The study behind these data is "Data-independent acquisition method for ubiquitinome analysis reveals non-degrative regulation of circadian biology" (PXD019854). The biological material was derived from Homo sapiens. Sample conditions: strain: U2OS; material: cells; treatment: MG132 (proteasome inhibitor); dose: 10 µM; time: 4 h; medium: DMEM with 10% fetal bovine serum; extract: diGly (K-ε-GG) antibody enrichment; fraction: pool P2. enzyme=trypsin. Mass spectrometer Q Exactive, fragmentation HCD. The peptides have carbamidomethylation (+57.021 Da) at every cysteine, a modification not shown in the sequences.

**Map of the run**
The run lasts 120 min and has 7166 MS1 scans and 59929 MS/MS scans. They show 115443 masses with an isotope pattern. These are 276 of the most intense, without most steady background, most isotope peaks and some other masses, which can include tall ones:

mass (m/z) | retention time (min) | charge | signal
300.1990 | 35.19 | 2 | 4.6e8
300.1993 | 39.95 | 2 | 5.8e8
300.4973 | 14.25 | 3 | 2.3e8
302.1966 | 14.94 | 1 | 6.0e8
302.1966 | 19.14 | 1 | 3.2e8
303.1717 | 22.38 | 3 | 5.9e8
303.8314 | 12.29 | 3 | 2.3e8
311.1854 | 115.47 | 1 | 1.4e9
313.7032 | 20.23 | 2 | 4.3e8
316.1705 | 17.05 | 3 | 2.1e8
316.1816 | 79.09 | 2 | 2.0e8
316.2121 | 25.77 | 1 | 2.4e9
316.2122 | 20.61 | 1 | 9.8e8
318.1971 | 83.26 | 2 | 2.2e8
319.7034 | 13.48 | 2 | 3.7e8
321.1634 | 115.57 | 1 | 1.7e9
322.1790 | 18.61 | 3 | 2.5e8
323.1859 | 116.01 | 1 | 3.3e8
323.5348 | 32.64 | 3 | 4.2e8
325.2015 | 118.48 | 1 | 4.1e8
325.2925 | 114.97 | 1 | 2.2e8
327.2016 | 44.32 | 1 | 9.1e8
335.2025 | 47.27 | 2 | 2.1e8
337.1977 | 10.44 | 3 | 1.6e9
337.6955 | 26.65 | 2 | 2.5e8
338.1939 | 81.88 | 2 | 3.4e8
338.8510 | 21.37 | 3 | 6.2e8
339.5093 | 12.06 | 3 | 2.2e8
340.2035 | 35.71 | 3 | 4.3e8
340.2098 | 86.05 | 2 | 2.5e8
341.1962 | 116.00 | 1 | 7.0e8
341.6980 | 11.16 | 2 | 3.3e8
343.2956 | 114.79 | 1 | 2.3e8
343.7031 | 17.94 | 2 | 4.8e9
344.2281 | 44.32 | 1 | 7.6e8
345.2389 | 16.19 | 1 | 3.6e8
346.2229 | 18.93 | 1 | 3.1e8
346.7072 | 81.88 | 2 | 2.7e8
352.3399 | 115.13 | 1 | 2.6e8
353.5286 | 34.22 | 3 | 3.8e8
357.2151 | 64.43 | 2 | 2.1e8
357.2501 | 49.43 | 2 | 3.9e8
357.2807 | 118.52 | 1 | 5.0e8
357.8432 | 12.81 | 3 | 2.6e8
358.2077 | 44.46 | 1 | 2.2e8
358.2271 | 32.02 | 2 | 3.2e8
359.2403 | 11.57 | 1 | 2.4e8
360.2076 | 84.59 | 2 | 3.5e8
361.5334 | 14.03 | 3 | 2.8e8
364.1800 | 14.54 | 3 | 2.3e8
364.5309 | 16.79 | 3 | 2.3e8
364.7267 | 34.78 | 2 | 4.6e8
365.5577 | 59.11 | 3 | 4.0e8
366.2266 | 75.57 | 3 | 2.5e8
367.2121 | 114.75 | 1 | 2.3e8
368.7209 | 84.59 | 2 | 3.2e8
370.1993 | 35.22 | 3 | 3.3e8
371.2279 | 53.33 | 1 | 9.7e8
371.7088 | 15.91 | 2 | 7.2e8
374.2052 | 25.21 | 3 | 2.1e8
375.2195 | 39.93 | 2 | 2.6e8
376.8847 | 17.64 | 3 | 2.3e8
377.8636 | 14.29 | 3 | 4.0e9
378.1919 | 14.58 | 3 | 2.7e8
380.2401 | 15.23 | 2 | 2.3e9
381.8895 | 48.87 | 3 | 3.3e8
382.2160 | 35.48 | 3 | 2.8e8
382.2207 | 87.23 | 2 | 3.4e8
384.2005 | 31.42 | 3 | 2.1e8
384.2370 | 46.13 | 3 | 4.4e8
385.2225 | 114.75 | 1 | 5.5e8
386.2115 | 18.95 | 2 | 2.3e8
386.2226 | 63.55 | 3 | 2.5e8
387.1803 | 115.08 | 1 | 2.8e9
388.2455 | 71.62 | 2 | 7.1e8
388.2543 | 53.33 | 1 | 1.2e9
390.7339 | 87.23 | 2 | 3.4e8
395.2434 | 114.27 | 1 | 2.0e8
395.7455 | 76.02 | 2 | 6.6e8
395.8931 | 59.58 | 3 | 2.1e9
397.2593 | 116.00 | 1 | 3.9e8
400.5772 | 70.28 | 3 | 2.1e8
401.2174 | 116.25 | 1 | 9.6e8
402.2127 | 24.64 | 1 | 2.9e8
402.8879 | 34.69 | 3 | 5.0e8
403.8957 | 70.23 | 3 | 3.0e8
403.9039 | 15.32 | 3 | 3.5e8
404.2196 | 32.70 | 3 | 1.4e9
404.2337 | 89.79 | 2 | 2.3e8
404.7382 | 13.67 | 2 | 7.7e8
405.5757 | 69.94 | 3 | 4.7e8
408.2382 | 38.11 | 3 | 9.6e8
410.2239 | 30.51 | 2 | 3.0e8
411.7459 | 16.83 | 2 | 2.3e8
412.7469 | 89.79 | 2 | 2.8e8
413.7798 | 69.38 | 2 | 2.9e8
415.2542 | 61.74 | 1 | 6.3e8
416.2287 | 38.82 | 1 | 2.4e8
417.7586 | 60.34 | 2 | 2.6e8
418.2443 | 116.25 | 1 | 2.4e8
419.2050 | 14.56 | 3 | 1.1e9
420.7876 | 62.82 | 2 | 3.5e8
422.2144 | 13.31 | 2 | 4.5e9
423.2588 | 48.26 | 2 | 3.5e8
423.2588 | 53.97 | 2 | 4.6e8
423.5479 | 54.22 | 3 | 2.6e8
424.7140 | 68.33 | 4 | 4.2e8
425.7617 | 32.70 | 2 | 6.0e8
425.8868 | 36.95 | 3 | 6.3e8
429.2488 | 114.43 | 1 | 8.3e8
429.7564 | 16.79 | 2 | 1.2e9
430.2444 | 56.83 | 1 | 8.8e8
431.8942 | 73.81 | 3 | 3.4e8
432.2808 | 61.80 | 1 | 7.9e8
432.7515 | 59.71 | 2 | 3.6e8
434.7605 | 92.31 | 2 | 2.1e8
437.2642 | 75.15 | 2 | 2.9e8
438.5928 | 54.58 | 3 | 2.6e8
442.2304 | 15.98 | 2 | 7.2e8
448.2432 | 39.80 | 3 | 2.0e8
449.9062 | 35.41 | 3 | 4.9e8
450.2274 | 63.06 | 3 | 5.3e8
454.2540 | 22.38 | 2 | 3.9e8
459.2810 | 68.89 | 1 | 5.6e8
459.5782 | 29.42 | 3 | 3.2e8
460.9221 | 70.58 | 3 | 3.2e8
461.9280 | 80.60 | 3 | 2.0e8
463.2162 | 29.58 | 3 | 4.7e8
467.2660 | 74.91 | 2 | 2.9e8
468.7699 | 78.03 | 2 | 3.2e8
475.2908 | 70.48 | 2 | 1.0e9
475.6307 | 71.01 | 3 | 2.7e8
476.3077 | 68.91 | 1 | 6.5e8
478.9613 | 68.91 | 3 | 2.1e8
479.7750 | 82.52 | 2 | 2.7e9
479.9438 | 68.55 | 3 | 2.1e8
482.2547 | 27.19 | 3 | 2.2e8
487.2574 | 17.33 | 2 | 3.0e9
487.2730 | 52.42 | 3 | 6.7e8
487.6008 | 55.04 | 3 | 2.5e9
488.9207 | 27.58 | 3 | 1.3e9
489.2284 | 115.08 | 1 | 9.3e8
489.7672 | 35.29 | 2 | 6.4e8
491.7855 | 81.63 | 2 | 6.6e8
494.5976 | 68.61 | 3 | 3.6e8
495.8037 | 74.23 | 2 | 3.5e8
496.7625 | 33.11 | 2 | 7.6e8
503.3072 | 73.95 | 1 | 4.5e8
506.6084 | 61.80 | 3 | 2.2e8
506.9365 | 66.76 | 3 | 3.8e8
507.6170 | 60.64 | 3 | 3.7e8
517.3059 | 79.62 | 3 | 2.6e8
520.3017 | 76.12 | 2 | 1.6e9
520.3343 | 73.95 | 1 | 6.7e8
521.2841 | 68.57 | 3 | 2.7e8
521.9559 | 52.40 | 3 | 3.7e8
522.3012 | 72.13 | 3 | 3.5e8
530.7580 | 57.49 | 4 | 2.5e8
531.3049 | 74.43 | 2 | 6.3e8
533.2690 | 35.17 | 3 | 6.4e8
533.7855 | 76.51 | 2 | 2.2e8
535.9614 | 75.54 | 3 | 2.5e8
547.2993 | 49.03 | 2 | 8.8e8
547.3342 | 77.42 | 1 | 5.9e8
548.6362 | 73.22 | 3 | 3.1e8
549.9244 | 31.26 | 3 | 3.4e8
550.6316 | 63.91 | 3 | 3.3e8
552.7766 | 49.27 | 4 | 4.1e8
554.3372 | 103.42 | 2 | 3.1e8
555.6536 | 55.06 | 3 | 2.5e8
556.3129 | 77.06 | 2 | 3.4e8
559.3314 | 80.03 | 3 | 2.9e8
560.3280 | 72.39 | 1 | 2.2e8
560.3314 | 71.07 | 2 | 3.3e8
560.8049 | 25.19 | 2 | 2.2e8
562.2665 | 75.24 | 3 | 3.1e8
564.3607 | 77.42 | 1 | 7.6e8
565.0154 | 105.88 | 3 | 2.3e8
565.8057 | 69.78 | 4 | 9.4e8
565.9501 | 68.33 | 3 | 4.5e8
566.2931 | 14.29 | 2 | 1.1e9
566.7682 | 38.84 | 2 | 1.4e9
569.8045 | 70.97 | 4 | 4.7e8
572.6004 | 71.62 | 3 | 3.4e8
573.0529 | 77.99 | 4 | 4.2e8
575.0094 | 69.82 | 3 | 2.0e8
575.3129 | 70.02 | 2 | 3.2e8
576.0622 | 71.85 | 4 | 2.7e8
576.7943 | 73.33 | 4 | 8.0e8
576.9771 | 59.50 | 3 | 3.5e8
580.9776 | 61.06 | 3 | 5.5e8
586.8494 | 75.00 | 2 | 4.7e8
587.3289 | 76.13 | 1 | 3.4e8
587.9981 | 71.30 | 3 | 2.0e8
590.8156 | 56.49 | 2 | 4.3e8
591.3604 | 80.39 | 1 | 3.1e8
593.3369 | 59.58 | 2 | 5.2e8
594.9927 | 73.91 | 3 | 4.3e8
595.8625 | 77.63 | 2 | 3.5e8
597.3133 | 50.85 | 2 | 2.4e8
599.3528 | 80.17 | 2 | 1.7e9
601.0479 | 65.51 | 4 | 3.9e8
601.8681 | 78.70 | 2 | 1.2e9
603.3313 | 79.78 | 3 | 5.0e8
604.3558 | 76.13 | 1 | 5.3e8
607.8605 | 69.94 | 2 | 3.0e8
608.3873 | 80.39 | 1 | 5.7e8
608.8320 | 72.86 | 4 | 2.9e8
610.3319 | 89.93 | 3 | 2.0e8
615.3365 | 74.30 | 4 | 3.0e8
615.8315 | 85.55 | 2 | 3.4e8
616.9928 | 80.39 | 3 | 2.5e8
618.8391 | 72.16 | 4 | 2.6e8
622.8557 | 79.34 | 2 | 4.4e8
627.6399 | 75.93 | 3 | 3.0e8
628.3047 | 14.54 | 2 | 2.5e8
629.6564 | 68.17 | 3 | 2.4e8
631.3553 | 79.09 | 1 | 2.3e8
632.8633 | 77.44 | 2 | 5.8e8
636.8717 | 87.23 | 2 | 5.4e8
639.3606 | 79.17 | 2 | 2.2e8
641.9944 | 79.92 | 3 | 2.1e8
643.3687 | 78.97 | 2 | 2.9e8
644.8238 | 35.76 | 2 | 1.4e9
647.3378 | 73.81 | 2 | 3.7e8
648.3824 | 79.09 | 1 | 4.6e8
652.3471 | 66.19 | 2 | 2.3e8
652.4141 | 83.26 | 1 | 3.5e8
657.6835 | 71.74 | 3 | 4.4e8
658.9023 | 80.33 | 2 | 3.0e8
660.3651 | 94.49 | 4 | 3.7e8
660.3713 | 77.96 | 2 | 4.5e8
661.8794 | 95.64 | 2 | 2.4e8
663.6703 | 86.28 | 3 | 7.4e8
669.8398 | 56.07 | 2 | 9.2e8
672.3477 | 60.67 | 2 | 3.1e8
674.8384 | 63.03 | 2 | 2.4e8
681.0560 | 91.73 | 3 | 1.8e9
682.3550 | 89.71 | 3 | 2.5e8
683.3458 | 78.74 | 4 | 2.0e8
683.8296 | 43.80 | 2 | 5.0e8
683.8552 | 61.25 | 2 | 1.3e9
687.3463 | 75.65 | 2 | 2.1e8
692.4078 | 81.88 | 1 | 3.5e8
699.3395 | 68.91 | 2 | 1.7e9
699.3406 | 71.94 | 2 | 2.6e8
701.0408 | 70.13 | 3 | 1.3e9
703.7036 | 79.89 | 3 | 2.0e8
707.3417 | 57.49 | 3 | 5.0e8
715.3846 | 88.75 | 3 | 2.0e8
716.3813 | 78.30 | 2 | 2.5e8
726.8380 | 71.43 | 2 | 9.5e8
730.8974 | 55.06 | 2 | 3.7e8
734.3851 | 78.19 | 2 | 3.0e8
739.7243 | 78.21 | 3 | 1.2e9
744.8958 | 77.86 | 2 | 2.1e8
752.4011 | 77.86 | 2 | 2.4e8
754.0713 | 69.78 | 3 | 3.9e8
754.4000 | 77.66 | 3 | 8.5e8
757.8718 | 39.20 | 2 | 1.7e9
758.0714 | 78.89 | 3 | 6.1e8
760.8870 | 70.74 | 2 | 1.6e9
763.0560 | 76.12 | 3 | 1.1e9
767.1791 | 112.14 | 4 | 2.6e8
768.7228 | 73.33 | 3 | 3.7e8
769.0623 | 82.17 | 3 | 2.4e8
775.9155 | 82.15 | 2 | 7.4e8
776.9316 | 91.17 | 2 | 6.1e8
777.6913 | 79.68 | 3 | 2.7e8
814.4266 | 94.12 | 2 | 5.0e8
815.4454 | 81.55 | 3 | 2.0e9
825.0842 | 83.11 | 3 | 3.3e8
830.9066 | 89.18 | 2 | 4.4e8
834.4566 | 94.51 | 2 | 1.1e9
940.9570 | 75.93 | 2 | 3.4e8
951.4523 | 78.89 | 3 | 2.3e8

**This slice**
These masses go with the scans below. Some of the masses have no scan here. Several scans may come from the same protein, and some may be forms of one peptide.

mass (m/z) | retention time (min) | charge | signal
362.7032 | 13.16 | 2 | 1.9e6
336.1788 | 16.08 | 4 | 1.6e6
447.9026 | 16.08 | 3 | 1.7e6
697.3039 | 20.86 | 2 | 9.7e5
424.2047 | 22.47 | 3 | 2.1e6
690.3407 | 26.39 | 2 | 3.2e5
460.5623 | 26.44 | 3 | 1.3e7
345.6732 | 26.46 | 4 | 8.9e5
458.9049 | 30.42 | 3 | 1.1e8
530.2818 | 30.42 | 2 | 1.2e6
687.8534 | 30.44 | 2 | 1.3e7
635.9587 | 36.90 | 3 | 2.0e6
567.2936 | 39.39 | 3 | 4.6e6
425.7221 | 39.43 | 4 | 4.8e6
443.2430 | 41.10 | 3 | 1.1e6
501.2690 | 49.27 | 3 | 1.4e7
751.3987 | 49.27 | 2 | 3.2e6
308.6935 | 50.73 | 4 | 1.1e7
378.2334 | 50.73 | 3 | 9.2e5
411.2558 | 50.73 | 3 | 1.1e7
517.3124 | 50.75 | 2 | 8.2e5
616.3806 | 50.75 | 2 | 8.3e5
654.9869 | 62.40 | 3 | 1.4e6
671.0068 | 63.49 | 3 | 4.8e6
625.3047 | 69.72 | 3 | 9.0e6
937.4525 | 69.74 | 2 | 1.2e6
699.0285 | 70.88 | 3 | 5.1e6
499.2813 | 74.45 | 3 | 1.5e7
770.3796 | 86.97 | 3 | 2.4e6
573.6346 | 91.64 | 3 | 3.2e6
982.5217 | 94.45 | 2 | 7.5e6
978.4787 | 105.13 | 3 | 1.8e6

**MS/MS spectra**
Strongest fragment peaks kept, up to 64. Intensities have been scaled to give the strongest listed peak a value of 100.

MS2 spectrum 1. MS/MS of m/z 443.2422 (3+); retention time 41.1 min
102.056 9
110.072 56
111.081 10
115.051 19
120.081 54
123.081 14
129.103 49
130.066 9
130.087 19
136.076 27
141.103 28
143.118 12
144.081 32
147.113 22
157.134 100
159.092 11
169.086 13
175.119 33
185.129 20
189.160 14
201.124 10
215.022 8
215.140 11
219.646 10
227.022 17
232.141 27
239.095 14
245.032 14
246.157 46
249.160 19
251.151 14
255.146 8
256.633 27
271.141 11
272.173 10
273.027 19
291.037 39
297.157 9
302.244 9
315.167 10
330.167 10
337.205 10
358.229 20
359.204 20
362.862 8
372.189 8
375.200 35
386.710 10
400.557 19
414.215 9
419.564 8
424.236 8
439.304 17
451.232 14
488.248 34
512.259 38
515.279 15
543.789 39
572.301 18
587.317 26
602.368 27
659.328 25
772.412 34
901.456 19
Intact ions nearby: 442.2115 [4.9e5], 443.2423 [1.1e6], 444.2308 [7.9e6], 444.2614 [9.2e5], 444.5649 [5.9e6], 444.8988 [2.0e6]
Best hit: ALK(gg)ELFHEAR (firm)
Peak identities:
- 102.056: imm(E)
- 110.072: imm(H)
- 120.081: imm(F)
- 157.134: a2
- 175.119: y1
- 185.129: b2
- 246.157: y2
- 256.633: y4^2
- 330.167: y5^2
- 375.200: y3
- 386.710: y6^2
- 419.564: y9^3
- 451.232: y7^2
- 512.259: y4
- 572.301: y8^2
- 659.328: y5
- 772.412: y6
- 901.456: y7

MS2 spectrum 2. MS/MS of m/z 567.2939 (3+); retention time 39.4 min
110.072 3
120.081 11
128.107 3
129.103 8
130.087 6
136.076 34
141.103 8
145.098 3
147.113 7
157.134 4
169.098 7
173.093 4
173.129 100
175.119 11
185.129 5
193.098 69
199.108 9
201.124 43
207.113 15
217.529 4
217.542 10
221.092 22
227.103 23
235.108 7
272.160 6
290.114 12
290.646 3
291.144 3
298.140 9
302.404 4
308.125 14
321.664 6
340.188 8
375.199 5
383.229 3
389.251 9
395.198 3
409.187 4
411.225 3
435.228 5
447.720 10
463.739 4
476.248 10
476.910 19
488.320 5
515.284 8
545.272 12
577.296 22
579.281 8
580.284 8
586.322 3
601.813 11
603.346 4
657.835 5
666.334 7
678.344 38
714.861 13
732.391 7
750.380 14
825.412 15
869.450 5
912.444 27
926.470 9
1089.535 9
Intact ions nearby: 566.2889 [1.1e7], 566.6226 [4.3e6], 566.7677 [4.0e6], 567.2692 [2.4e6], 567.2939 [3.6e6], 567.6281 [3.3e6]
Best hit: SIAPEIYGHEDVK(gg)K (firm)
Peak identities:
- 110.072: imm(H)
- 129.103: y1-H2O
- 130.087: y1-NH3
- 136.076: imm(Y)
- 141.103: internal AP-CO
- 147.113: y1
- 157.134: internal IA-CO
- 169.098: internal AP
- 173.129: a2
- 185.129: internal IA
- 193.098: internal YG-CO
- 199.108: internal PE-CO
- 201.124: b2
- 221.092: internal YG
- 227.103: internal PE
- 272.160: b3
- 298.140: internal APE
- 340.188: internal PEI
- 389.251: y2
- 411.225: internal IAPE
- 435.228: y6^2
- 463.739: y7^2
- 476.910: y11^3
- 488.320: y3
- 545.272: y8^2
- 586.322: y4-NH3
- 601.813: y9^2
- 603.346: y4
- 666.334: y10^2
- 714.861: y11^2
- 732.391: y5
- 750.380: y12^2
- 869.450: y6
- 926.470: y7
- 1089.535: y8

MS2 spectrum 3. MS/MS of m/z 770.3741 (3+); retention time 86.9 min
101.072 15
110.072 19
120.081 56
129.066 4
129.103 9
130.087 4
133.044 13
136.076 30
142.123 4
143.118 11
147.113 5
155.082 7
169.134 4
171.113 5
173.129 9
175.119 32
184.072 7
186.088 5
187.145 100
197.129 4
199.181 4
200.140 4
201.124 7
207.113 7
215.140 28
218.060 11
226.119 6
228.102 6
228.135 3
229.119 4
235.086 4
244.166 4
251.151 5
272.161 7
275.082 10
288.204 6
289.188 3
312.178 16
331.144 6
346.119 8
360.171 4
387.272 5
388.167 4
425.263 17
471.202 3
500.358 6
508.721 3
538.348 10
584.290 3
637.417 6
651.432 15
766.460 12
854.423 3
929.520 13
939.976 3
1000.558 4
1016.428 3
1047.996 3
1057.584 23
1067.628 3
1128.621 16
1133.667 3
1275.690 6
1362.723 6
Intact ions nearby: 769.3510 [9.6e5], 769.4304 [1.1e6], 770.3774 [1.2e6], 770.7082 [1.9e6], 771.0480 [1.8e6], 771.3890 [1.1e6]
Best hit: TLGCGLCGQSFAGAYDLLLHR (good)
Peak identities:
- 101.072: imm(Q)
- 110.072: imm(H)
- 120.081: imm(F)
- 129.066: internal AG
- 133.044: imm(C(cam))
- 136.076: imm(Y)
- 143.118: internal LG-CO
- 171.113: internal LG
- 175.119: y1
- 186.088: internal GQ
- 187.145: a2
- 197.129: b2-H2O
- 201.124: internal DL-CO
- 215.140: b2
- 218.060: internal GC
- 229.119: internal DL
- 244.166: a3
- 251.151: internal LH
- 272.161: b3
- 275.082: internal GCG
- 312.178: y2
- 331.144: internal LGC
- 346.119: internal CGQ
- 388.167: internal LGCG
- 425.263: y3
- 471.202: b5-H2O
- 538.348: y4
- 584.290: b6-H2O
- 651.432: y5
- 766.460: y6
- 854.423: y15^2
- 929.520: y7
- 1000.558: y8
- 1016.428: b10-H2O
- 1047.996: y19^2
- 1057.584: y9
- 1128.621: y10
- 1275.690: y11
- 1362.723: y12

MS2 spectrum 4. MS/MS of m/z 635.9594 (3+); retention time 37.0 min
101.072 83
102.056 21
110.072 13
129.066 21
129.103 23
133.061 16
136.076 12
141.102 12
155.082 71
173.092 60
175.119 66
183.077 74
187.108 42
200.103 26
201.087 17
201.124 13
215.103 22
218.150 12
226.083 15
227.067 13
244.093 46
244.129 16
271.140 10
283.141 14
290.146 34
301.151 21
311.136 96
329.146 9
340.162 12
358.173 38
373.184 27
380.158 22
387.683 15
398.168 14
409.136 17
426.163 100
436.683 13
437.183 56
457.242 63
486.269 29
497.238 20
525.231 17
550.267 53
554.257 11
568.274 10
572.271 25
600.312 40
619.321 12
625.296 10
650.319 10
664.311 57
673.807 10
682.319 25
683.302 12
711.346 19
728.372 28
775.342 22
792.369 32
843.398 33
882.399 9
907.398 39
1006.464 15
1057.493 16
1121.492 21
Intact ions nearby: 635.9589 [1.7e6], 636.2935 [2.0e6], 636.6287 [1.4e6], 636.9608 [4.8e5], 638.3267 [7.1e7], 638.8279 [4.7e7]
Best hit: EAQDVK(gg)DVDQNLM(ox)DR (firm)
Peak identities:
- 101.072: imm(Q)
- 102.056: a1
- 173.092: a2
- 175.119: y1
- 183.077: b2-H2O
- 187.108: internal DV-CO
- 200.103: internal AQ
- 201.087: b2
- 215.103: internal DV
- 244.093: internal QD
- 290.146: y2
- 301.151: a3
- 311.136: b3-H2O
- 329.146: b3
- 358.173: internal K(gg)D
- 373.184: y3-CH4SO
- 387.683: y6-H2O^2
- 426.163: b4-H2O
- 437.183: y3
- 457.242: internal DVK(gg)
- 486.269: y4-CH4SO
- 525.231: b5-H2O
- 550.267: y4
- 572.271: internal DVK(gg)D
- 600.312: y5-CH4SO
- 650.319: y10-CH4SO^2
- 664.311: y5
- 673.807: y10-NH3^2
- 682.319: y10^2
- 728.372: y6-CH4SO
- 775.342: y6-NH3
- 792.369: y6
- 843.398: y7-CH4SO
- 882.399: b7-H2O
- 907.398: y7
- 1006.464: y8
- 1057.493: y9-CH4SO
- 1121.492: y9

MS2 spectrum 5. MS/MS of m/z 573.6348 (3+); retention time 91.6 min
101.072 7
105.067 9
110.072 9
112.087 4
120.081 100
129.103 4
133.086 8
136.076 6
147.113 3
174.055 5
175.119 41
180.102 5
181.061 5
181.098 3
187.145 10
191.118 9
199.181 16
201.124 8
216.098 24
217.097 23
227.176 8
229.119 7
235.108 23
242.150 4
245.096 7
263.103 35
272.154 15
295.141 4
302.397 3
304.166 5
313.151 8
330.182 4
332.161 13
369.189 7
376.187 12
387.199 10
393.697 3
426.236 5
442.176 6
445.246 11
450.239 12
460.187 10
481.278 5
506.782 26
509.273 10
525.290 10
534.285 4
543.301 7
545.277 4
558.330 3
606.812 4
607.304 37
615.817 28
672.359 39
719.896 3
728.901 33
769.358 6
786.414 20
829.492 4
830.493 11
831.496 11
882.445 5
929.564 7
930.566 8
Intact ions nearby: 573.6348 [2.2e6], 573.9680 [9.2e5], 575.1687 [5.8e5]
Best hit: FDLLW(diox)LIQDRPDR (good)
Peak identities:
- 101.072: imm(Q)
- 112.087: imm(R-NH3)
- 120.081: imm(F)
- 175.119: y1
- 199.181: internal LL-CO
- 201.124: internal DL-CO
- 227.176: internal LL
- 229.119: internal DL
- 235.108: a2
- 242.150: internal IQ
- 245.096: b2-H2O
- 263.103: b2
- 272.154: y4^2
- 304.166: internal LW(diox)-CO
- 332.161: internal LW(diox)
- 369.189: y3-H2O
- 376.187: b3
- 387.199: y3
- 393.697: y6^2
- 445.246: internal LLW(diox)
- 450.239: y7^2
- 506.782: y8^2
- 525.290: y4-H2O
- 543.301: y4
- 558.330: internal LLW(diox)L
- 606.812: y9-H2O^2
- 607.304: y9-NH3^2
- 615.817: y9^2
- 672.359: y10^2
- 719.896: y11-H2O^2
- 728.901: y11^2
- 769.358: y6-NH3
- 786.414: y12^2
- 882.445: y7-NH3

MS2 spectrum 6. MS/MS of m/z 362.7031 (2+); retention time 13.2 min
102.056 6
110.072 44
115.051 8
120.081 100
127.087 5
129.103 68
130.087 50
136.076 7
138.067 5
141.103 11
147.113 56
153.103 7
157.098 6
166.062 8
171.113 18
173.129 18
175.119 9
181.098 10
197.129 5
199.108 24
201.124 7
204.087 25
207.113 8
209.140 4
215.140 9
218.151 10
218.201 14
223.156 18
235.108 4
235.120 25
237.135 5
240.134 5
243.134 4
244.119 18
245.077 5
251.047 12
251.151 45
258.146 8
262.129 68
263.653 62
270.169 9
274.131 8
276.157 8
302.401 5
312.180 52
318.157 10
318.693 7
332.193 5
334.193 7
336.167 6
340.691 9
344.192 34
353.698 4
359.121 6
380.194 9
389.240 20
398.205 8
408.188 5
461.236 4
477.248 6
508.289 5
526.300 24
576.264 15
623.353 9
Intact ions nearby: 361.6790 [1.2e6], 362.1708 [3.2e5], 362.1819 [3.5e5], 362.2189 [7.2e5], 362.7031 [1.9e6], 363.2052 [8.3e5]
Best hit: no reliable match

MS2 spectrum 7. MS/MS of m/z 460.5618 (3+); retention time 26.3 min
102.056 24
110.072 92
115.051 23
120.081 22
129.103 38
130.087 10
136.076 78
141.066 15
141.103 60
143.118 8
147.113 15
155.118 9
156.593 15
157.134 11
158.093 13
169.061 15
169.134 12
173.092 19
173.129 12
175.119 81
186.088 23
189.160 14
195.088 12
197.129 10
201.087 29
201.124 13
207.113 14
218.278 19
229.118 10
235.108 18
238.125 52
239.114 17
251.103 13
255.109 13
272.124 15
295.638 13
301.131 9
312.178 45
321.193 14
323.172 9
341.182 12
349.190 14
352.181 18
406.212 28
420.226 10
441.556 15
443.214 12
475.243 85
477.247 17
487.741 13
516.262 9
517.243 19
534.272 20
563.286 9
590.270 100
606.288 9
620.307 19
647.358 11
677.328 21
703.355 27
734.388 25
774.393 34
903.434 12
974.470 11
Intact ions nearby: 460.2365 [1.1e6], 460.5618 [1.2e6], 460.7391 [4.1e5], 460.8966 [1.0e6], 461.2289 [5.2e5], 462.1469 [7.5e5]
Best hit: K(gg)YAEALDYHR (firm)
Peak identities:
- 102.056: imm(E)
- 110.072: imm(H)
- 136.076: imm(Y)
- 156.593: y2^2
- 158.093: y1-NH3
- 173.092: internal AE-CO
- 175.119: y1
- 201.087: internal AE
- 201.124: internal LD-CO
- 207.113: internal YA-CO
- 229.118: internal LD
- 235.108: internal YA
- 238.125: y3^2
- 272.124: internal AEA
- 295.638: y4^2
- 301.131: internal YH
- 312.178: y2
- 352.181: y5^2
- 406.212: b2
- 443.214: y7-H2O^2
- 475.243: y3
- 477.247: b3
- 487.741: y8^2
- 590.270: y4
- 606.288: b4
- 677.328: b5
- 703.355: y5
- 774.393: y6
- 903.434: y7
- 974.470: y8

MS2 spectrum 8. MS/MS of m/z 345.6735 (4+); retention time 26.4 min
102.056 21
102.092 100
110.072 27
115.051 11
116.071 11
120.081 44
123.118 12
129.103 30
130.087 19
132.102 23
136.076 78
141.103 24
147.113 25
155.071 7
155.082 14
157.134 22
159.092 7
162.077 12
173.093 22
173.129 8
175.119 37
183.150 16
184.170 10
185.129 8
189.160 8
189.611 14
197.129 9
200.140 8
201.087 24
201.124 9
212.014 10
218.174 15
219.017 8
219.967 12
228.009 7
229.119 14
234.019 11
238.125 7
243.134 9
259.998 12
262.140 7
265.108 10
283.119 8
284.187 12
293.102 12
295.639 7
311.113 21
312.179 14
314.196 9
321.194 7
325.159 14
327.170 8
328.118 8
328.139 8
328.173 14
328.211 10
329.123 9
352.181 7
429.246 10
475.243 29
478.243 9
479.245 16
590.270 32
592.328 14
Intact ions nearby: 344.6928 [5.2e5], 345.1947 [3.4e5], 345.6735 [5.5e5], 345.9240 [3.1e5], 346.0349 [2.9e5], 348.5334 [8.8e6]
The same neutral mass as scan 7, at another charge and at about the same time. The peaks in common include scan 7's y1, y2, y3, y3^2, y4, y4^2 and y5^2.
Best hit: K(gg)YAEALDYHR (firm)
Peak identities:
- 102.056: imm(E)
- 110.072: imm(H)
- 136.076: imm(Y)
- 175.119: y1
- 238.125: y3^2
- 295.639: y4^2
- 312.179: y2
- 352.181: y5^2
- 475.243: y3
- 590.270: y4

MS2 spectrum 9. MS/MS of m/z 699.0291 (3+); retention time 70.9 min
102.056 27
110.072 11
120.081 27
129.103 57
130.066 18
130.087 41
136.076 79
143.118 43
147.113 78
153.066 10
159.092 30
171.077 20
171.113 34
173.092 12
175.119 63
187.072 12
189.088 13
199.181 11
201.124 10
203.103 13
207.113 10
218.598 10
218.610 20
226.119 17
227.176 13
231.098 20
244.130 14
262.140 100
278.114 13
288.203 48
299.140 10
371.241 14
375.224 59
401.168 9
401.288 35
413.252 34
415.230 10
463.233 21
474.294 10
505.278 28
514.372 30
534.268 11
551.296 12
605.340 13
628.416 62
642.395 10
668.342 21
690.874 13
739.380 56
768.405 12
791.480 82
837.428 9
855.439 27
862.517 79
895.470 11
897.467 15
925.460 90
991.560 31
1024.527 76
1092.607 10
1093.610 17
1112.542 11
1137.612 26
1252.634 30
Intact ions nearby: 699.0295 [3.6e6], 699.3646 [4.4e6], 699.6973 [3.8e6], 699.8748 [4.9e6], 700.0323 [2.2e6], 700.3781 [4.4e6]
Best hit: VAK(gg)TAN(deam)DTSTEAYNLLLR (good)
Peak identities:
- 102.056: imm(E)
- 136.076: imm(Y)
- 143.118: a2
- 171.113: b2
- 175.119: y1
- 288.203: y2
- 401.288: y3
- 413.252: b3
- 415.230: internal AK(gg)T
- 514.372: y4
- 628.416: y5
- 791.480: y6
- 862.517: y7
- 991.560: y8
- 1092.607: y9

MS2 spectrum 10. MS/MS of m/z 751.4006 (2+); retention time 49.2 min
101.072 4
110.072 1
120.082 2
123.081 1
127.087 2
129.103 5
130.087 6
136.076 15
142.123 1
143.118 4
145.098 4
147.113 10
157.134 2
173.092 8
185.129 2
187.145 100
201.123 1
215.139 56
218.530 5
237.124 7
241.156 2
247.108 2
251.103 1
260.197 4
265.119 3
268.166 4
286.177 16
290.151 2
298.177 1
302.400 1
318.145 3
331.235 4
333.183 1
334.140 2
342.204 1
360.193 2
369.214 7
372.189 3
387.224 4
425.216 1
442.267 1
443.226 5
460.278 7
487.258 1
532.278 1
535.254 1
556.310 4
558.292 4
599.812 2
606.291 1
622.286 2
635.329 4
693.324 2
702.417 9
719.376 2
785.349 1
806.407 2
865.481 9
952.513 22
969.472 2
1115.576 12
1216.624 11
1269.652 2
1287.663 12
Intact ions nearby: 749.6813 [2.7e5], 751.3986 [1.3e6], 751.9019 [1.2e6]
Best hit: TLATYSYK(gg)EALK (firm)
Peak identities:
- 129.103: y1-H2O
- 130.087: y1-NH3
- 136.076: imm(Y)
- 145.098: internal AT-CO
- 147.113: y1
- 157.134: internal LA-CO
- 173.092: internal AT
- 185.129: internal LA
- 187.145: a2
- 215.139: b2
- 237.124: internal TY-CO
- 247.108: internal TY-H2O
- 251.103: internal YS
- 260.197: y2
- 265.119: internal TY
- 268.166: b3-H2O
- 286.177: b3
- 331.235: y3
- 369.214: b4-H2O
- 372.189: internal K(gg)E
- 387.224: b4
- 425.216: internal K(gg)EA-H2O
- 442.267: y4-H2O
- 443.226: internal K(gg)EA
- 460.278: y4
- 532.278: b5-H2O
- 535.254: internal YK(gg)E
- 556.310: internal K(gg)EAL
- 558.292: y8^2
- 599.812: y9-H2O^2
- 606.291: internal YK(gg)EA
- 622.286: internal SYK(gg)E
- 635.329: y10-H2O^2
- 702.417: y5
- 865.481: y6
- 952.513: y7
- 1115.576: y8
- 1216.624: y9
- 1269.652: y10-H2O
- 1287.663: y10

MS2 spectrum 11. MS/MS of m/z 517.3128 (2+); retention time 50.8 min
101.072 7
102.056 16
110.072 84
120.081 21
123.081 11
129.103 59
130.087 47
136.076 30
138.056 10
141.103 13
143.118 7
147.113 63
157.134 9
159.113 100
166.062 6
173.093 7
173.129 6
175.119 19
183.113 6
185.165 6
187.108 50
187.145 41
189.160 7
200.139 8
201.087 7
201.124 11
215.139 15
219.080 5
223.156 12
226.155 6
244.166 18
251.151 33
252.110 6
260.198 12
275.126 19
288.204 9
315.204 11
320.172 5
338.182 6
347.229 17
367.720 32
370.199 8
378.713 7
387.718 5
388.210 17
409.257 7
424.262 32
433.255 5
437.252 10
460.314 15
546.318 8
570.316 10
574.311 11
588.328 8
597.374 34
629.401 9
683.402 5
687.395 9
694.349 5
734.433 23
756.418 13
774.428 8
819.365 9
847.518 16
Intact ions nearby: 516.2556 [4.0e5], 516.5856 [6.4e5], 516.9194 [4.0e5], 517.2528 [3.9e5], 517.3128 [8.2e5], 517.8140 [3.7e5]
Best hit: SVLHHLSIK (firm)
Peak identities:
- 110.072: imm(H)
- 129.103: y1-H2O
- 130.087: y1-NH3
- 147.113: y1
- 159.113: a2
- 173.129: internal LS-CO
- 183.113: internal LS-H2O
- 187.108: b2
- 201.124: internal LS
- 223.156: internal LH-CO
- 251.151: internal LH
- 260.198: y2
- 275.126: internal HH
- 320.172: internal HLS-H2O
- 338.182: internal HLS
- 347.229: y3
- 367.720: y6^2
- 378.713: b7-H2O^2
- 387.718: b7^2
- 388.210: internal LHH
- 409.257: a4
- 424.262: y7^2
- 437.252: b4
- 460.314: y4
- 546.318: a5
- 574.311: b5
- 597.374: y5
- 687.395: b6
- 734.433: y6
- 756.418: b7-H2O
- 774.428: b7
- 847.518: y7

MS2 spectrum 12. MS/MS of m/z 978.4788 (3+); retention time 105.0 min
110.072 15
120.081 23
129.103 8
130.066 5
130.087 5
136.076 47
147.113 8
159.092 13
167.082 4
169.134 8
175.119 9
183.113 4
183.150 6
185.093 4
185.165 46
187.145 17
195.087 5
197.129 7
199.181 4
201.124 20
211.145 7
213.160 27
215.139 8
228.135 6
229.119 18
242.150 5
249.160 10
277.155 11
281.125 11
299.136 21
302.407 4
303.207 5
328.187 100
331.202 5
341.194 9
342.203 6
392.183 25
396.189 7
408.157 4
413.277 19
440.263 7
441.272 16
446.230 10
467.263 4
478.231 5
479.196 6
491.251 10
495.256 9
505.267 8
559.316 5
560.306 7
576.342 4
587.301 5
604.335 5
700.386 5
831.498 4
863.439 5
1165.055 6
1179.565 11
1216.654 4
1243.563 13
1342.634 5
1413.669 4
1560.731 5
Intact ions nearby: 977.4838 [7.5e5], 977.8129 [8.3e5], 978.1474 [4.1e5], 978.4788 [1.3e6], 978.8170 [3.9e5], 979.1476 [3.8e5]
Best hit: LVDLYPSN(deam)PVSWFAVGCYYLM(ox)VGHK as its M+1 isotope (fair); else LVDLYPSNPVSWFAVGCYYLM(ox)VGHK as its M+2 isotope (speculative)
A deamidated peptide is hard to tell from a heavier isotope of the unmodified one.
Peak identities, assuming the first:
- 110.072: imm(H)
- 120.081: imm(F)
- 129.103: y1-H2O
- 130.087: y1-NH3
- 136.076: imm(Y)
- 147.113: y1
- 159.092: imm(W)
- 167.082: internal PS-H2O
- 169.134: internal PV-CO
- 185.093: internal PS
- 185.165: a2
- 195.087: internal GH
- 197.129: internal PV
- 201.124: internal DL-CO
- 213.160: b2
- 228.135: internal AVG
- 229.119: internal DL
- 249.160: internal LY-CO
- 277.155: internal LY
- 328.187: b3
- 341.194: y3
- 392.183: internal DLY
- 413.277: a4
- 440.263: y4
- 441.272: b4
- 491.251: internal VDLY
- 576.342: a5
- 587.301: y5
- 604.335: b5
- 700.386: y6
- 863.439: y7
- 1165.055: y20^2
- 1179.565: y10-CH4SO
- 1243.563: y10
- 1342.634: y11
- 1413.669: y12
- 1560.731: y13

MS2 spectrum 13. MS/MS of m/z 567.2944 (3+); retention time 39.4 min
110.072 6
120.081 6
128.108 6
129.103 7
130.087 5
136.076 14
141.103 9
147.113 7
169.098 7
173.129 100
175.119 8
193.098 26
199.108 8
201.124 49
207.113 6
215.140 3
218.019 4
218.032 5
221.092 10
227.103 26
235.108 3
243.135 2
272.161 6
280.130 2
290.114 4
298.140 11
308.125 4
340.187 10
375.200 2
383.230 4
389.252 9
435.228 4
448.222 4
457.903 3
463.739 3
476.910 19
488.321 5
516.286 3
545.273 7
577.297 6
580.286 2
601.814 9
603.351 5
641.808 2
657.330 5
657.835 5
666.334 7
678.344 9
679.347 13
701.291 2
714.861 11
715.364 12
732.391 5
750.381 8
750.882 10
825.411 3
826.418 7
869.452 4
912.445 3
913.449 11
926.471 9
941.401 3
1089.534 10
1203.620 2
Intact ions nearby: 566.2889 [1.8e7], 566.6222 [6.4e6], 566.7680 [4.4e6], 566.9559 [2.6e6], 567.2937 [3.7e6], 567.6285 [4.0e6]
Same precursor as scan 2 and at about the same time. The peaks in common include that scan's y7^2, y8, y8^2, y9^2, y10^2, y11^2, y11^3 and y12^2.
Best hit: SIAPEIYGHEDVK(gg)K (firm)
Peak identities:
- 110.072: imm(H)
- 129.103: y1-H2O
- 130.087: y1-NH3
- 136.076: imm(Y)
- 141.103: internal AP-CO
- 147.113: y1
- 169.098: internal AP
- 173.129: a2
- 193.098: internal YG-CO
- 199.108: internal PE-CO
- 201.124: b2
- 215.140: internal EI-CO
- 221.092: internal YG
- 227.103: internal PE
- 243.135: internal EI
- 272.161: b3
- 280.130: internal APE-H2O
- 298.140: internal APE
- 340.187: internal PEI
- 389.252: y2
- 435.228: y6^2
- 463.739: y7^2
- 476.910: y11^3
- 488.321: y3
- 545.273: y8^2
- 601.814: y9^2
- 603.351: y4
- 657.330: y10-H2O^2
- 657.835: y10-H2O^2+i
- 666.334: y10^2
- 714.861: y11^2
- 715.364: y5-NH3
- 732.391: y5
- 750.381: y12^2
- 750.882: y12^2+i
- 869.452: y6
- 926.471: y7
- 1089.534: y8

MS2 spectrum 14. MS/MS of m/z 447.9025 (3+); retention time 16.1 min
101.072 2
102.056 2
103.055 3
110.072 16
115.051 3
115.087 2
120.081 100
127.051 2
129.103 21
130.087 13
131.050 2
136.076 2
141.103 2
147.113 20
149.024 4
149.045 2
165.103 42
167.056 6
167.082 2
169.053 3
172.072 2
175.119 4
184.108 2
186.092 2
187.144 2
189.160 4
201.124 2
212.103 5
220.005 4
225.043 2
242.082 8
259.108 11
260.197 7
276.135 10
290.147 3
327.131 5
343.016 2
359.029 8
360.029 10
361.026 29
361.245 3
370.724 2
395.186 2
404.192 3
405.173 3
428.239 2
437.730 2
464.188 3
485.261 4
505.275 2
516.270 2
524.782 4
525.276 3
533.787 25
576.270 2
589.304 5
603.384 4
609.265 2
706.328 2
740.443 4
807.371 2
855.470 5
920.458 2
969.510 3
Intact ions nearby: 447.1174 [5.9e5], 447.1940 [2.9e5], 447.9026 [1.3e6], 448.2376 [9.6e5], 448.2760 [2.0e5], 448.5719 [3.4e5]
Best hit: FQPNDHK(gg)TIK (firm)
Peak identities:
- 101.072: imm(Q)
- 110.072: imm(H)
- 120.081: imm(F)
- 129.103: y1-H2O
- 130.087: y1-NH3
- 147.113: y1
- 184.108: internal PN-CO
- 212.103: internal PN
- 259.108: b2-NH3
- 260.197: y2
- 276.135: b2
- 327.131: internal PND
- 361.245: y3
- 370.724: y5^2
- 428.239: y6^2
- 464.188: internal PNDH
- 485.261: y7^2
- 524.782: y8-H2O^2
- 525.276: y8-NH3^2
- 533.787: y8^2
- 589.304: y9-NH3^2
- 603.384: y4
- 706.328: internal PNDHK(gg)
- 740.443: y5
- 807.371: internal PNDHK(gg)T
- 855.470: y6
- 969.510: y7

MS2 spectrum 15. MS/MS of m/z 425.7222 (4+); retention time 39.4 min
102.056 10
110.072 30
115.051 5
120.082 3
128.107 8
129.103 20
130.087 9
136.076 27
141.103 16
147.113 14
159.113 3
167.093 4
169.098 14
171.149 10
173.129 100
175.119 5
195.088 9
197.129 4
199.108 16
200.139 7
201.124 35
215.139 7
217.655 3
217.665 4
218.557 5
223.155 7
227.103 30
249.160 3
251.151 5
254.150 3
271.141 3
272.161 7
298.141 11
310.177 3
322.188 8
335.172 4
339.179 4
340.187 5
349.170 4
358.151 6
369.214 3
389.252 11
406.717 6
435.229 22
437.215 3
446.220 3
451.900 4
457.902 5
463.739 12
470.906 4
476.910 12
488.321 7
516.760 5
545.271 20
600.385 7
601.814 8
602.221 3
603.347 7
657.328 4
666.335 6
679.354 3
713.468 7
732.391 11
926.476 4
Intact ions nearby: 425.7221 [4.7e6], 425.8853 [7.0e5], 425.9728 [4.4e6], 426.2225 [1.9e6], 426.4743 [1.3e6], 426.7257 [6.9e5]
Same neutral mass as scan 2, in a different charge state and at about the same time. The peaks in common include that scan's y5, y6^2, y7, y7^2, y8^2, y9^2, y10^2 and y11^3.
Best hit: SIAPEIYGHEDVK(gg)K (firm)
Peak identities:
- 102.056: imm(E)
- 110.072: imm(H)
- 129.103: y1-H2O
- 130.087: y1-NH3
- 136.076: imm(Y)
- 141.103: internal AP-CO
- 147.113: y1
- 167.093: internal GH-CO
- 169.098: internal AP
- 173.129: a2
- 195.088: internal GH
- 199.108: internal PE-CO
- 201.124: b2
- 227.103: internal PE
- 254.150: b3-H2O
- 272.161: b3
- 298.141: internal APE
- 340.187: internal PEI
- 358.151: internal YGH
- 369.214: b4
- 389.252: y2
- 435.229: y6^2
- 463.739: y7^2
- 476.910: y11^3
- 488.321: y3
- 545.271: y8^2
- 601.814: y9^2
- 603.347: y4
- 657.328: y10-H2O^2
- 666.335: y10^2
- 732.391: y5
- 926.476: y7

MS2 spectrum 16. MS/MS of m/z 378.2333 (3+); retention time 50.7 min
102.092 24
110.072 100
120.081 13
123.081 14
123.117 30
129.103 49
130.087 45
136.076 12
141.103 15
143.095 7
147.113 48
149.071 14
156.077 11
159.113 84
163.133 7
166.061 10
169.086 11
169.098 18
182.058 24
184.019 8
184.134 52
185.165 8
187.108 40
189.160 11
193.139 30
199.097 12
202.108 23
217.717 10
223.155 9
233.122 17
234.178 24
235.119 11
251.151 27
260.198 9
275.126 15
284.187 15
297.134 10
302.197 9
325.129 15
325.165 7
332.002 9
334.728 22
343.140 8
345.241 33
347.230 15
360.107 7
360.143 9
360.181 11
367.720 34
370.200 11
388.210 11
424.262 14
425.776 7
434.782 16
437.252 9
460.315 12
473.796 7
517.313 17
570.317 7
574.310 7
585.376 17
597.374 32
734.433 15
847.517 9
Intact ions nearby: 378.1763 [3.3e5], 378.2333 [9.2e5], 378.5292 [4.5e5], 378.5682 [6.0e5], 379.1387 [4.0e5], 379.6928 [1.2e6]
Against scan 11, the neutral mass is about 99.07 Da heavier. The two peak together, so the shorter may have broken off the longer in the ion source. Shared peaks include that scan's y2, y3, y4, y5, y6, y6^2, y7 and y7^2. Moved by the same mass, divided by the ion's charge: scan 11's b7^2 to 437.252 (b8^2 here).
Best hit: VSVLHHLSIK (firm)
Peak identities:
- 110.072: imm(H)
- 129.103: y1-H2O
- 130.087: y1-NH3
- 147.113: y1
- 159.113: a2
- 169.098: b2-H2O
- 187.108: b2
- 223.155: internal LH-CO
- 251.151: internal LH
- 260.198: y2
- 275.126: internal HH
- 347.230: y3
- 367.720: y6^2
- 388.210: internal LHH
- 424.262: y7^2
- 437.252: b8^2
- 460.315: y4
- 473.796: y8^2
- 517.313: y9^2
- 597.374: y5
- 734.433: y6
- 847.517: y7

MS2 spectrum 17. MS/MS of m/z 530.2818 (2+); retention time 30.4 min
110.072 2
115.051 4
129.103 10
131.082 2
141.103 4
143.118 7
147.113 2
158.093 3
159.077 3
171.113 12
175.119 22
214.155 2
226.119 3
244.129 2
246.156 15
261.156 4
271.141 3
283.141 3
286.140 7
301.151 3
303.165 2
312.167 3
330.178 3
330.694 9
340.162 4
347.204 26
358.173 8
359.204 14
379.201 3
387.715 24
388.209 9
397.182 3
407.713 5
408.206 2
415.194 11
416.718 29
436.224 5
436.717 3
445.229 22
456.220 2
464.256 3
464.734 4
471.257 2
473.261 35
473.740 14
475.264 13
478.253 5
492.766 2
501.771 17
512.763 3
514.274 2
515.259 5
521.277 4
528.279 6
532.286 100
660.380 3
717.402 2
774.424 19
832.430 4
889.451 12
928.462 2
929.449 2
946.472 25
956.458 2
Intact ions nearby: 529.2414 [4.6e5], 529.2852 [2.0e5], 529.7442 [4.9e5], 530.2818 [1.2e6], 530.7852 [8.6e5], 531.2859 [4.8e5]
Best hit: LGDK(gg)GQTAR (firm)
Peak identities:
- 143.118: a2
- 158.093: y1-NH3
- 171.113: b2
- 175.119: y1
- 246.156: y2
- 283.141: internal QTA-H2O
- 286.140: b3
- 301.151: internal QTA
- 330.178: y3-NH3
- 347.204: y3
- 358.173: internal DK(gg)
- 379.201: y6-NH3^2
- 387.715: y6^2
- 415.194: internal GDK(gg)
- 436.224: y7-H2O^2
- 436.717: y7-NH3^2
- 445.229: y7^2
- 464.734: y8-H2O^2
- 473.740: y8^2
- 475.264: y4
- 514.274: y5-H2O
- 515.259: y5-NH3
- 521.277: prec-H2O^2
- 528.279: b4
- 532.286: y5
- 774.424: y6
- 889.451: y7
- 928.462: y8-H2O
- 929.449: y8-NH3
- 946.472: y8

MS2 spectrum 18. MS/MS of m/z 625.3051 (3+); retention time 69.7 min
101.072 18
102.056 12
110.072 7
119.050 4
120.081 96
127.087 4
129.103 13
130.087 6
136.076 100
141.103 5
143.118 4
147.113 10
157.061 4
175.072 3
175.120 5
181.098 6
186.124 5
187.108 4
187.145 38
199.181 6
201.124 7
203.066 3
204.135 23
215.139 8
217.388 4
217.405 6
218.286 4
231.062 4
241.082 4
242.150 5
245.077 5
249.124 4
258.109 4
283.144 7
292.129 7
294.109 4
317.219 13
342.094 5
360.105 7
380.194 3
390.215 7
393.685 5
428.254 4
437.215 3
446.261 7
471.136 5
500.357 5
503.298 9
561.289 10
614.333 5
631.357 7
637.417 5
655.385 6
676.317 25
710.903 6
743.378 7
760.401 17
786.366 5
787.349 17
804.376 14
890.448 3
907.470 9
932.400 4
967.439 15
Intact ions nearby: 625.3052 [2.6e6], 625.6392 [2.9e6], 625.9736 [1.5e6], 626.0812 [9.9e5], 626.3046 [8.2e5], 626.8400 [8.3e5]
Best hit: K(gg)FLQEFYQDDELGK (firm)
Peak identities:
- 101.072: imm(Q)
- 102.056: imm(E)
- 120.081: imm(F)
- 129.103: y1-H2O
- 130.087: y1-NH3
- 136.076: imm(Y)
- 147.113: y1
- 186.124: y2-H2O
- 187.108: y2-NH3
- 203.066: internal DD-CO
- 204.135: y2
- 231.062: internal DD
- 242.150: internal LQ
- 245.077: internal DE
- 258.109: internal QE
- 292.129: internal YQ
- 317.219: y3
- 342.094: internal DDE-H2O
- 360.105: internal DDE
- 390.215: b2
- 393.685: y7-H2O^2
- 428.254: y4-H2O
- 446.261: y4
- 503.298: b3
- 561.289: y5
- 614.333: b4-NH3
- 631.357: b4
- 676.317: y6
- 743.378: b5-NH3
- 760.401: b5
- 786.366: y7-H2O
- 787.349: y7-NH3
- 804.376: y7
- 890.448: b6-NH3
- 907.470: b6
- 967.439: y8

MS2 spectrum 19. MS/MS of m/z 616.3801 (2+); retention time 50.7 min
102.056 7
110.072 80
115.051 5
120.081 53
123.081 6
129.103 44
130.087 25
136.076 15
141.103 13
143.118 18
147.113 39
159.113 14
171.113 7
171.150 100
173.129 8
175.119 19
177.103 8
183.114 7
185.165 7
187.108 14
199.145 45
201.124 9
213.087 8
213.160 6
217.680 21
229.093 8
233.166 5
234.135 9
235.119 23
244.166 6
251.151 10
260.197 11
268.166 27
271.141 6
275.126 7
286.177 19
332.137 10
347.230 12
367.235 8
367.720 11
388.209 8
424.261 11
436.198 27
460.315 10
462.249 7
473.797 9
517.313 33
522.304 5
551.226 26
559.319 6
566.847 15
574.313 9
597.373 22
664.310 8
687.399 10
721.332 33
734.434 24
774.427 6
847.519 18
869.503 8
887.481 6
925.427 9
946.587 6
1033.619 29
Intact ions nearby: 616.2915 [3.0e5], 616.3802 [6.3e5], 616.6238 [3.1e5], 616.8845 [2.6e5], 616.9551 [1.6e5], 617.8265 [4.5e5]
Compared with scan 16, the neutral mass is about 99.07 Da heavier. The two peak together, so the shorter may have broken off the longer in the ion source. The peaks in common include that scan's y4, y5, y6, y6^2, y7, y7^2, y8^2 and y9^2. Shifted by that mass: scan 16's b2 to 286.177 (b3 here).
Best hit: VVSVLHHLSIK (firm)
Peak identities:
- 110.072: imm(H)
- 129.103: y1-H2O
- 130.087: y1-NH3
- 147.113: y1
- 159.113: internal VS-CO
- 171.150: a2
- 173.129: internal LS-CO
- 183.114: internal LS-H2O
- 185.165: internal VL-CO
- 187.108: internal VS
- 199.145: b2
- 201.124: internal LS
- 213.160: internal VL
- 251.151: internal LH
- 260.197: y2
- 268.166: b3-H2O
- 275.126: internal HH
- 286.177: b3
- 347.230: y3
- 367.235: b4-H2O
- 367.720: y6^2
- 388.209: internal LHH
- 424.261: y7^2
- 460.315: y4
- 473.797: y8^2
- 517.313: y9^2
- 566.847: y10^2
- 597.373: y5
- 734.434: y6
- 847.519: y7
- 946.587: y8
- 1033.619: y9

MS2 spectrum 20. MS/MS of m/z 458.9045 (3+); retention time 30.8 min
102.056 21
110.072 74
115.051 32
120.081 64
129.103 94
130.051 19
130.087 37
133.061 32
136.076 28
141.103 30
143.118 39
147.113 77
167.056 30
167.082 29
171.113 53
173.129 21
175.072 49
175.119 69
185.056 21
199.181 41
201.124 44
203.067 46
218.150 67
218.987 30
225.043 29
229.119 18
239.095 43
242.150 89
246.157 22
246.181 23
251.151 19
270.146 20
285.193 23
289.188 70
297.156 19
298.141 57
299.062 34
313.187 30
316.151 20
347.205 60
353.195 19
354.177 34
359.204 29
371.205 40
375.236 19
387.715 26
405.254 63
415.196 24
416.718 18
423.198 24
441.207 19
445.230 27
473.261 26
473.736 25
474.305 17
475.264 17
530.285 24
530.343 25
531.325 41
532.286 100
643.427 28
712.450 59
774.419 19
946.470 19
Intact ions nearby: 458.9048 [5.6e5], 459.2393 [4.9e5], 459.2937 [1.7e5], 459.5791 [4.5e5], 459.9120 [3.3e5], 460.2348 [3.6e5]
Compared with scan 17, the neutral mass is about 315.14 Da heavier. The two peak together, so the shorter may have broken off the longer in the ion source. Recurring here: scan 17's y3, y4, y5, y6, y6^2, y7^2, y8 and y8^2.
Best hit: DSLLGDK(gg)GQTAR (firm)
Peak identities:
- 175.072: a2
- 175.119: y1
- 185.056: b2-H2O
- 203.067: b2
- 246.157: y2
- 298.141: b3-H2O
- 316.151: b3
- 347.205: y3
- 387.715: y6^2
- 415.196: internal GDK(gg)
- 445.230: y7^2
- 473.736: y8^2
- 475.264: y4
- 530.285: y9^2
- 532.286: y5
- 774.419: y6
- 946.470: y8

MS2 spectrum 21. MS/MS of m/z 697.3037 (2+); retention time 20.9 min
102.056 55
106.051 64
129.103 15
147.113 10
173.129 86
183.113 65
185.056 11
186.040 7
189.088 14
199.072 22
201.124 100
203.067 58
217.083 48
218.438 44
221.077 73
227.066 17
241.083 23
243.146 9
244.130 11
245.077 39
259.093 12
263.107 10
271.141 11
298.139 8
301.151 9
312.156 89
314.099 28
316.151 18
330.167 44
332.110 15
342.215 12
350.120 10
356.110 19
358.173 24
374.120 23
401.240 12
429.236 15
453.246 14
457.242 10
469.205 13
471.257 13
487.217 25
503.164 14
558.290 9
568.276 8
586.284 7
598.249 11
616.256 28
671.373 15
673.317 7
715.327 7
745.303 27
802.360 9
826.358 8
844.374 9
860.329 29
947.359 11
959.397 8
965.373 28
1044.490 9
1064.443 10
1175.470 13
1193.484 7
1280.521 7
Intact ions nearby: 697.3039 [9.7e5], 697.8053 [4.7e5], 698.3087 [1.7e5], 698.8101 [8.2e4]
Best hit: ISEVK(gg)DEEEDS (firm)
Peak identities:
- 102.056: imm(E)
- 106.051: y1
- 173.129: a2
- 183.113: b2-H2O
- 189.088: internal SE-CO
- 199.072: internal SE-H2O
- 201.124: b2
- 203.067: y2-H2O
- 217.083: internal SE
- 221.077: y2
- 227.066: internal DE-H2O
- 241.083: internal EE-H2O
- 245.077: internal DE
- 259.093: internal EE
- 298.139: internal SEV-H2O
- 312.156: b3-H2O
- 316.151: internal SEV
- 330.167: b3
- 332.110: y3-H2O
- 342.215: internal VK(gg)
- 350.120: y3
- 356.110: internal DEE-H2O
- 358.173: internal K(gg)D
- 374.120: internal DEE
- 401.240: a4
- 429.236: b4
- 453.246: internal EVK(gg)-H2O
- 457.242: internal VK(gg)D
- 469.205: internal K(gg)DE-H2O
- 471.257: internal EVK(gg)
- 487.217: internal K(gg)DE
- 503.164: internal DEEE
- 558.290: internal SEVK(gg)
- 586.284: internal EVK(gg)D
- 616.256: internal K(gg)DEE
- 671.373: b5
- 947.359: y7-H2O
- 965.373: y7
- 1044.490: b8
- 1064.443: y8
- 1175.470: y9-H2O
- 1193.484: y9
- 1280.521: y10

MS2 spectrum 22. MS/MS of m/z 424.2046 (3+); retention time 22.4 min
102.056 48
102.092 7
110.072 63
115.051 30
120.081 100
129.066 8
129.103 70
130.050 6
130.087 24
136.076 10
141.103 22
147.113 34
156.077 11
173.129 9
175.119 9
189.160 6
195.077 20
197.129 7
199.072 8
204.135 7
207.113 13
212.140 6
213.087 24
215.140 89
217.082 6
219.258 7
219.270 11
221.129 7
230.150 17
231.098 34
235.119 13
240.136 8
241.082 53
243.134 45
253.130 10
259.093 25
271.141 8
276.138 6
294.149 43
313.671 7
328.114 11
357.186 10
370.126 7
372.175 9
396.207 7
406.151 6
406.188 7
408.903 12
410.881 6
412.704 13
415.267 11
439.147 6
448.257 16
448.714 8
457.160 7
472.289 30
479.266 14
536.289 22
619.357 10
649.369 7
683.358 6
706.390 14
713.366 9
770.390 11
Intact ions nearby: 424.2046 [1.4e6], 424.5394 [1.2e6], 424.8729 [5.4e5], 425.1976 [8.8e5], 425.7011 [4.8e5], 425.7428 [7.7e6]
Best hit: LEEESFK(gg)M(ox)K (firm)
Peak identities:
- 102.056: imm(E)
- 120.081: imm(F)
- 129.103: y1-H2O
- 130.087: y1-NH3
- 147.113: y1
- 215.140: a2
- 230.150: y2-CH4SO
- 243.134: b2
- 276.138: y2-H2O
- 294.149: y2
- 372.175: b3
- 472.289: y3-CH4SO
- 536.289: y3
- 619.357: y4-CH4SO
- 683.358: y4
- 706.390: y5-CH4SO
- 770.390: y5

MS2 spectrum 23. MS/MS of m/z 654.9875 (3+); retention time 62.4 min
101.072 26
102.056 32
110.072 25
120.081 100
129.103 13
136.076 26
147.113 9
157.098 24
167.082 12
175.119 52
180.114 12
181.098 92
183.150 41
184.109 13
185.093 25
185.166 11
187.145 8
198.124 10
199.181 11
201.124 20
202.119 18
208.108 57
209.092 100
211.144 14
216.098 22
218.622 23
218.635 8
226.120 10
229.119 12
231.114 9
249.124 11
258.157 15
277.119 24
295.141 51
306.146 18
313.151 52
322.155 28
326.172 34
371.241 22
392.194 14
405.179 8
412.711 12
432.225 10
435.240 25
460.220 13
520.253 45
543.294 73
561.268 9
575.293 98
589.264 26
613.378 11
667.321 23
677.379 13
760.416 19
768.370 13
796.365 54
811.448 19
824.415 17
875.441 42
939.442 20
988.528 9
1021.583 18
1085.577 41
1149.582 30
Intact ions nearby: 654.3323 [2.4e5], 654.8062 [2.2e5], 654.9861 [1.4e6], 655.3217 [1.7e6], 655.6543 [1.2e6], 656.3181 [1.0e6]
Best hit: QPPSQFEPLDM(ox)K(gg)LM(ox)R (firm)
Peak identities:
- 101.072: a1
- 102.056: imm(E)
- 120.081: imm(F)
- 157.098: internal PS-CO
- 167.082: internal PS-H2O
- 175.119: y1
- 183.150: internal PL-CO
- 185.093: internal PS
- 198.124: a2
- 201.124: internal LD-CO
- 208.108: b2-H2O
- 209.092: b2-NH3
- 211.144: internal PL
- 216.098: internal SQ
- 226.120: b2
- 229.119: internal LD
- 249.124: internal FE-CO
- 258.157: y2-CH4SO
- 277.119: internal FE
- 295.141: internal PSQ-H2O
- 306.146: b3-NH3
- 313.151: internal PSQ
- 322.155: y2
- 326.172: internal PLD
- 371.241: y3-CH4SO
- 392.194: b4-H2O
- 405.179: internal QFE
- 412.711: y5^2
- 435.240: y3
- 460.220: internal PSQF
- 520.253: b5-H2O
- 543.294: y8-CH4SO^2
- 575.293: y8^2
- 589.264: internal PSQFE
- 613.378: y4-CH4SO
- 667.321: b6-H2O
- 677.379: y4
- 760.416: y5-CH4SO
- 768.370: y11-H2O^2
- 796.365: b7-H2O
- 824.415: y5
- 875.441: y6-CH4SO
- 939.442: y6
- 988.528: y7-CH4SO
- 1085.577: y8-CH4SO
- 1149.582: y8

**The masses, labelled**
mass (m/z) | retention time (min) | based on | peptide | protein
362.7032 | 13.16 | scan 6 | unlabelled | -
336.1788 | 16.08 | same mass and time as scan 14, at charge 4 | FQPNDHK(gg)TIK | MAP3K4
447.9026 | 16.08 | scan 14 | FQPNDHK(gg)TIK | MAP3K4
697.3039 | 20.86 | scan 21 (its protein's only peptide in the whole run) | ISEVK(gg)DEEEDS | ENTR1 (rests on one peptide)
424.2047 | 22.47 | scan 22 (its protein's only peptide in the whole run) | LEEESFK(gg)M(ox)K | RASA3 (rests on one peptide)
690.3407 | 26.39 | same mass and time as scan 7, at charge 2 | K(gg)YAEALDYHR | CDC16
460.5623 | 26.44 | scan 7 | K(gg)YAEALDYHR | CDC16
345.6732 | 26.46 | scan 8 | K(gg)YAEALDYHR | CDC16
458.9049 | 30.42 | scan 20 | DSLLGDK(gg)GQTAR | MCM7
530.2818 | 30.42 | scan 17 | LGDK(gg)GQTAR | MCM7
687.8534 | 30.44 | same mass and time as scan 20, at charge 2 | DSLLGDK(gg)GQTAR | MCM7
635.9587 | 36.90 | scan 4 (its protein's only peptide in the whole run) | EAQDVK(gg)DVDQNLM(ox)DR | LAMC1 (rests on one peptide)
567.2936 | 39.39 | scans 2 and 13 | SIAPEIYGHEDVK(gg)K | MCM7
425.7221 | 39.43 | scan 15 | SIAPEIYGHEDVK(gg)K | MCM7
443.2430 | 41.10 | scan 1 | ALK(gg)ELFHEAR | MAP3K4
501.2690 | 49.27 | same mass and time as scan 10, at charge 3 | TLATYSYK(gg)EALK | CDC16
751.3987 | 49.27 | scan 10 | TLATYSYK(gg)EALK | CDC16
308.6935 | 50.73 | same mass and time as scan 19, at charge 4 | VVSVLHHLSIK | PPFIBP1
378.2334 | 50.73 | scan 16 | VSVLHHLSIK | PPFIBP1
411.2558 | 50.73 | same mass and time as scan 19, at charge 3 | VVSVLHHLSIK | PPFIBP1
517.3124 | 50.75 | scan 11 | SVLHHLSIK | PPFIBP1
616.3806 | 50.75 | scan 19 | VVSVLHHLSIK | PPFIBP1
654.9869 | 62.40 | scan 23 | QPPSQFEPLDM(ox)K(gg)LM(ox)R | MCM7
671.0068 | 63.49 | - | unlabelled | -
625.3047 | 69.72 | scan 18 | K(gg)FLQEFYQDDELGK | MCM7
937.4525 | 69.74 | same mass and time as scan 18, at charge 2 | K(gg)FLQEFYQDDELGK | MCM7
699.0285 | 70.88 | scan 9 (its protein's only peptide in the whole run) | VAK(gg)TAN(deam)DTSTEAYNLLLR | LAMC1 (rests on one peptide)
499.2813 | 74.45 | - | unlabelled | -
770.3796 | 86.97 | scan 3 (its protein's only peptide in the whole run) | TLGCGLCGQSFAGAYDLLLHR | ZNF865 (rests on one peptide)
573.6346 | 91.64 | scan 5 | FDLLW(diox)LIQDRPDR | MCM7
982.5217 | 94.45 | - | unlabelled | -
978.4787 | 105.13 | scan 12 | LVDLYPSN(deam)PVSWFAVGCYYLM(ox)VGHK as its M+1 isotope (uncertain) | CDC16

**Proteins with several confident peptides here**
- Scans 1 and 14: 2 peptides of Mitogen-activated protein kinase kinase kinase 4 (MAP3K4, Q9Y6R4). These scans cover residues 800-809 and 1376-1385 of its 1608 residues.
- Scans 2, 5, 13, 15, 17, 18, 20 and 23: 6 peptides of DNA replication licensing factor MCM7 (MCM7, P33993). These scans cover residues 15-28, 339-352, 515-527, 546-560 and 642-653 of its 719 residues.
- Scans 4 and 9: 2 peptides of Laminin subunit gamma-1 (LAMC1, P11047). These scans cover residues 1088-1102 and 1200-1217 of its 1609 residues.
- Scans 7, 8, 10 and 12: 3 peptides of Cell division cycle protein 16 homolog (CDC16, Q13042). These scans cover residues 147-158, 291-315 and 460-469 of its 620 residues.
- Scans 11, 16 and 19: 3 peptides of Liprin-beta-1 (PPFIBP1, Q86W92). These scans cover residues 763-773 of its 1011 residues.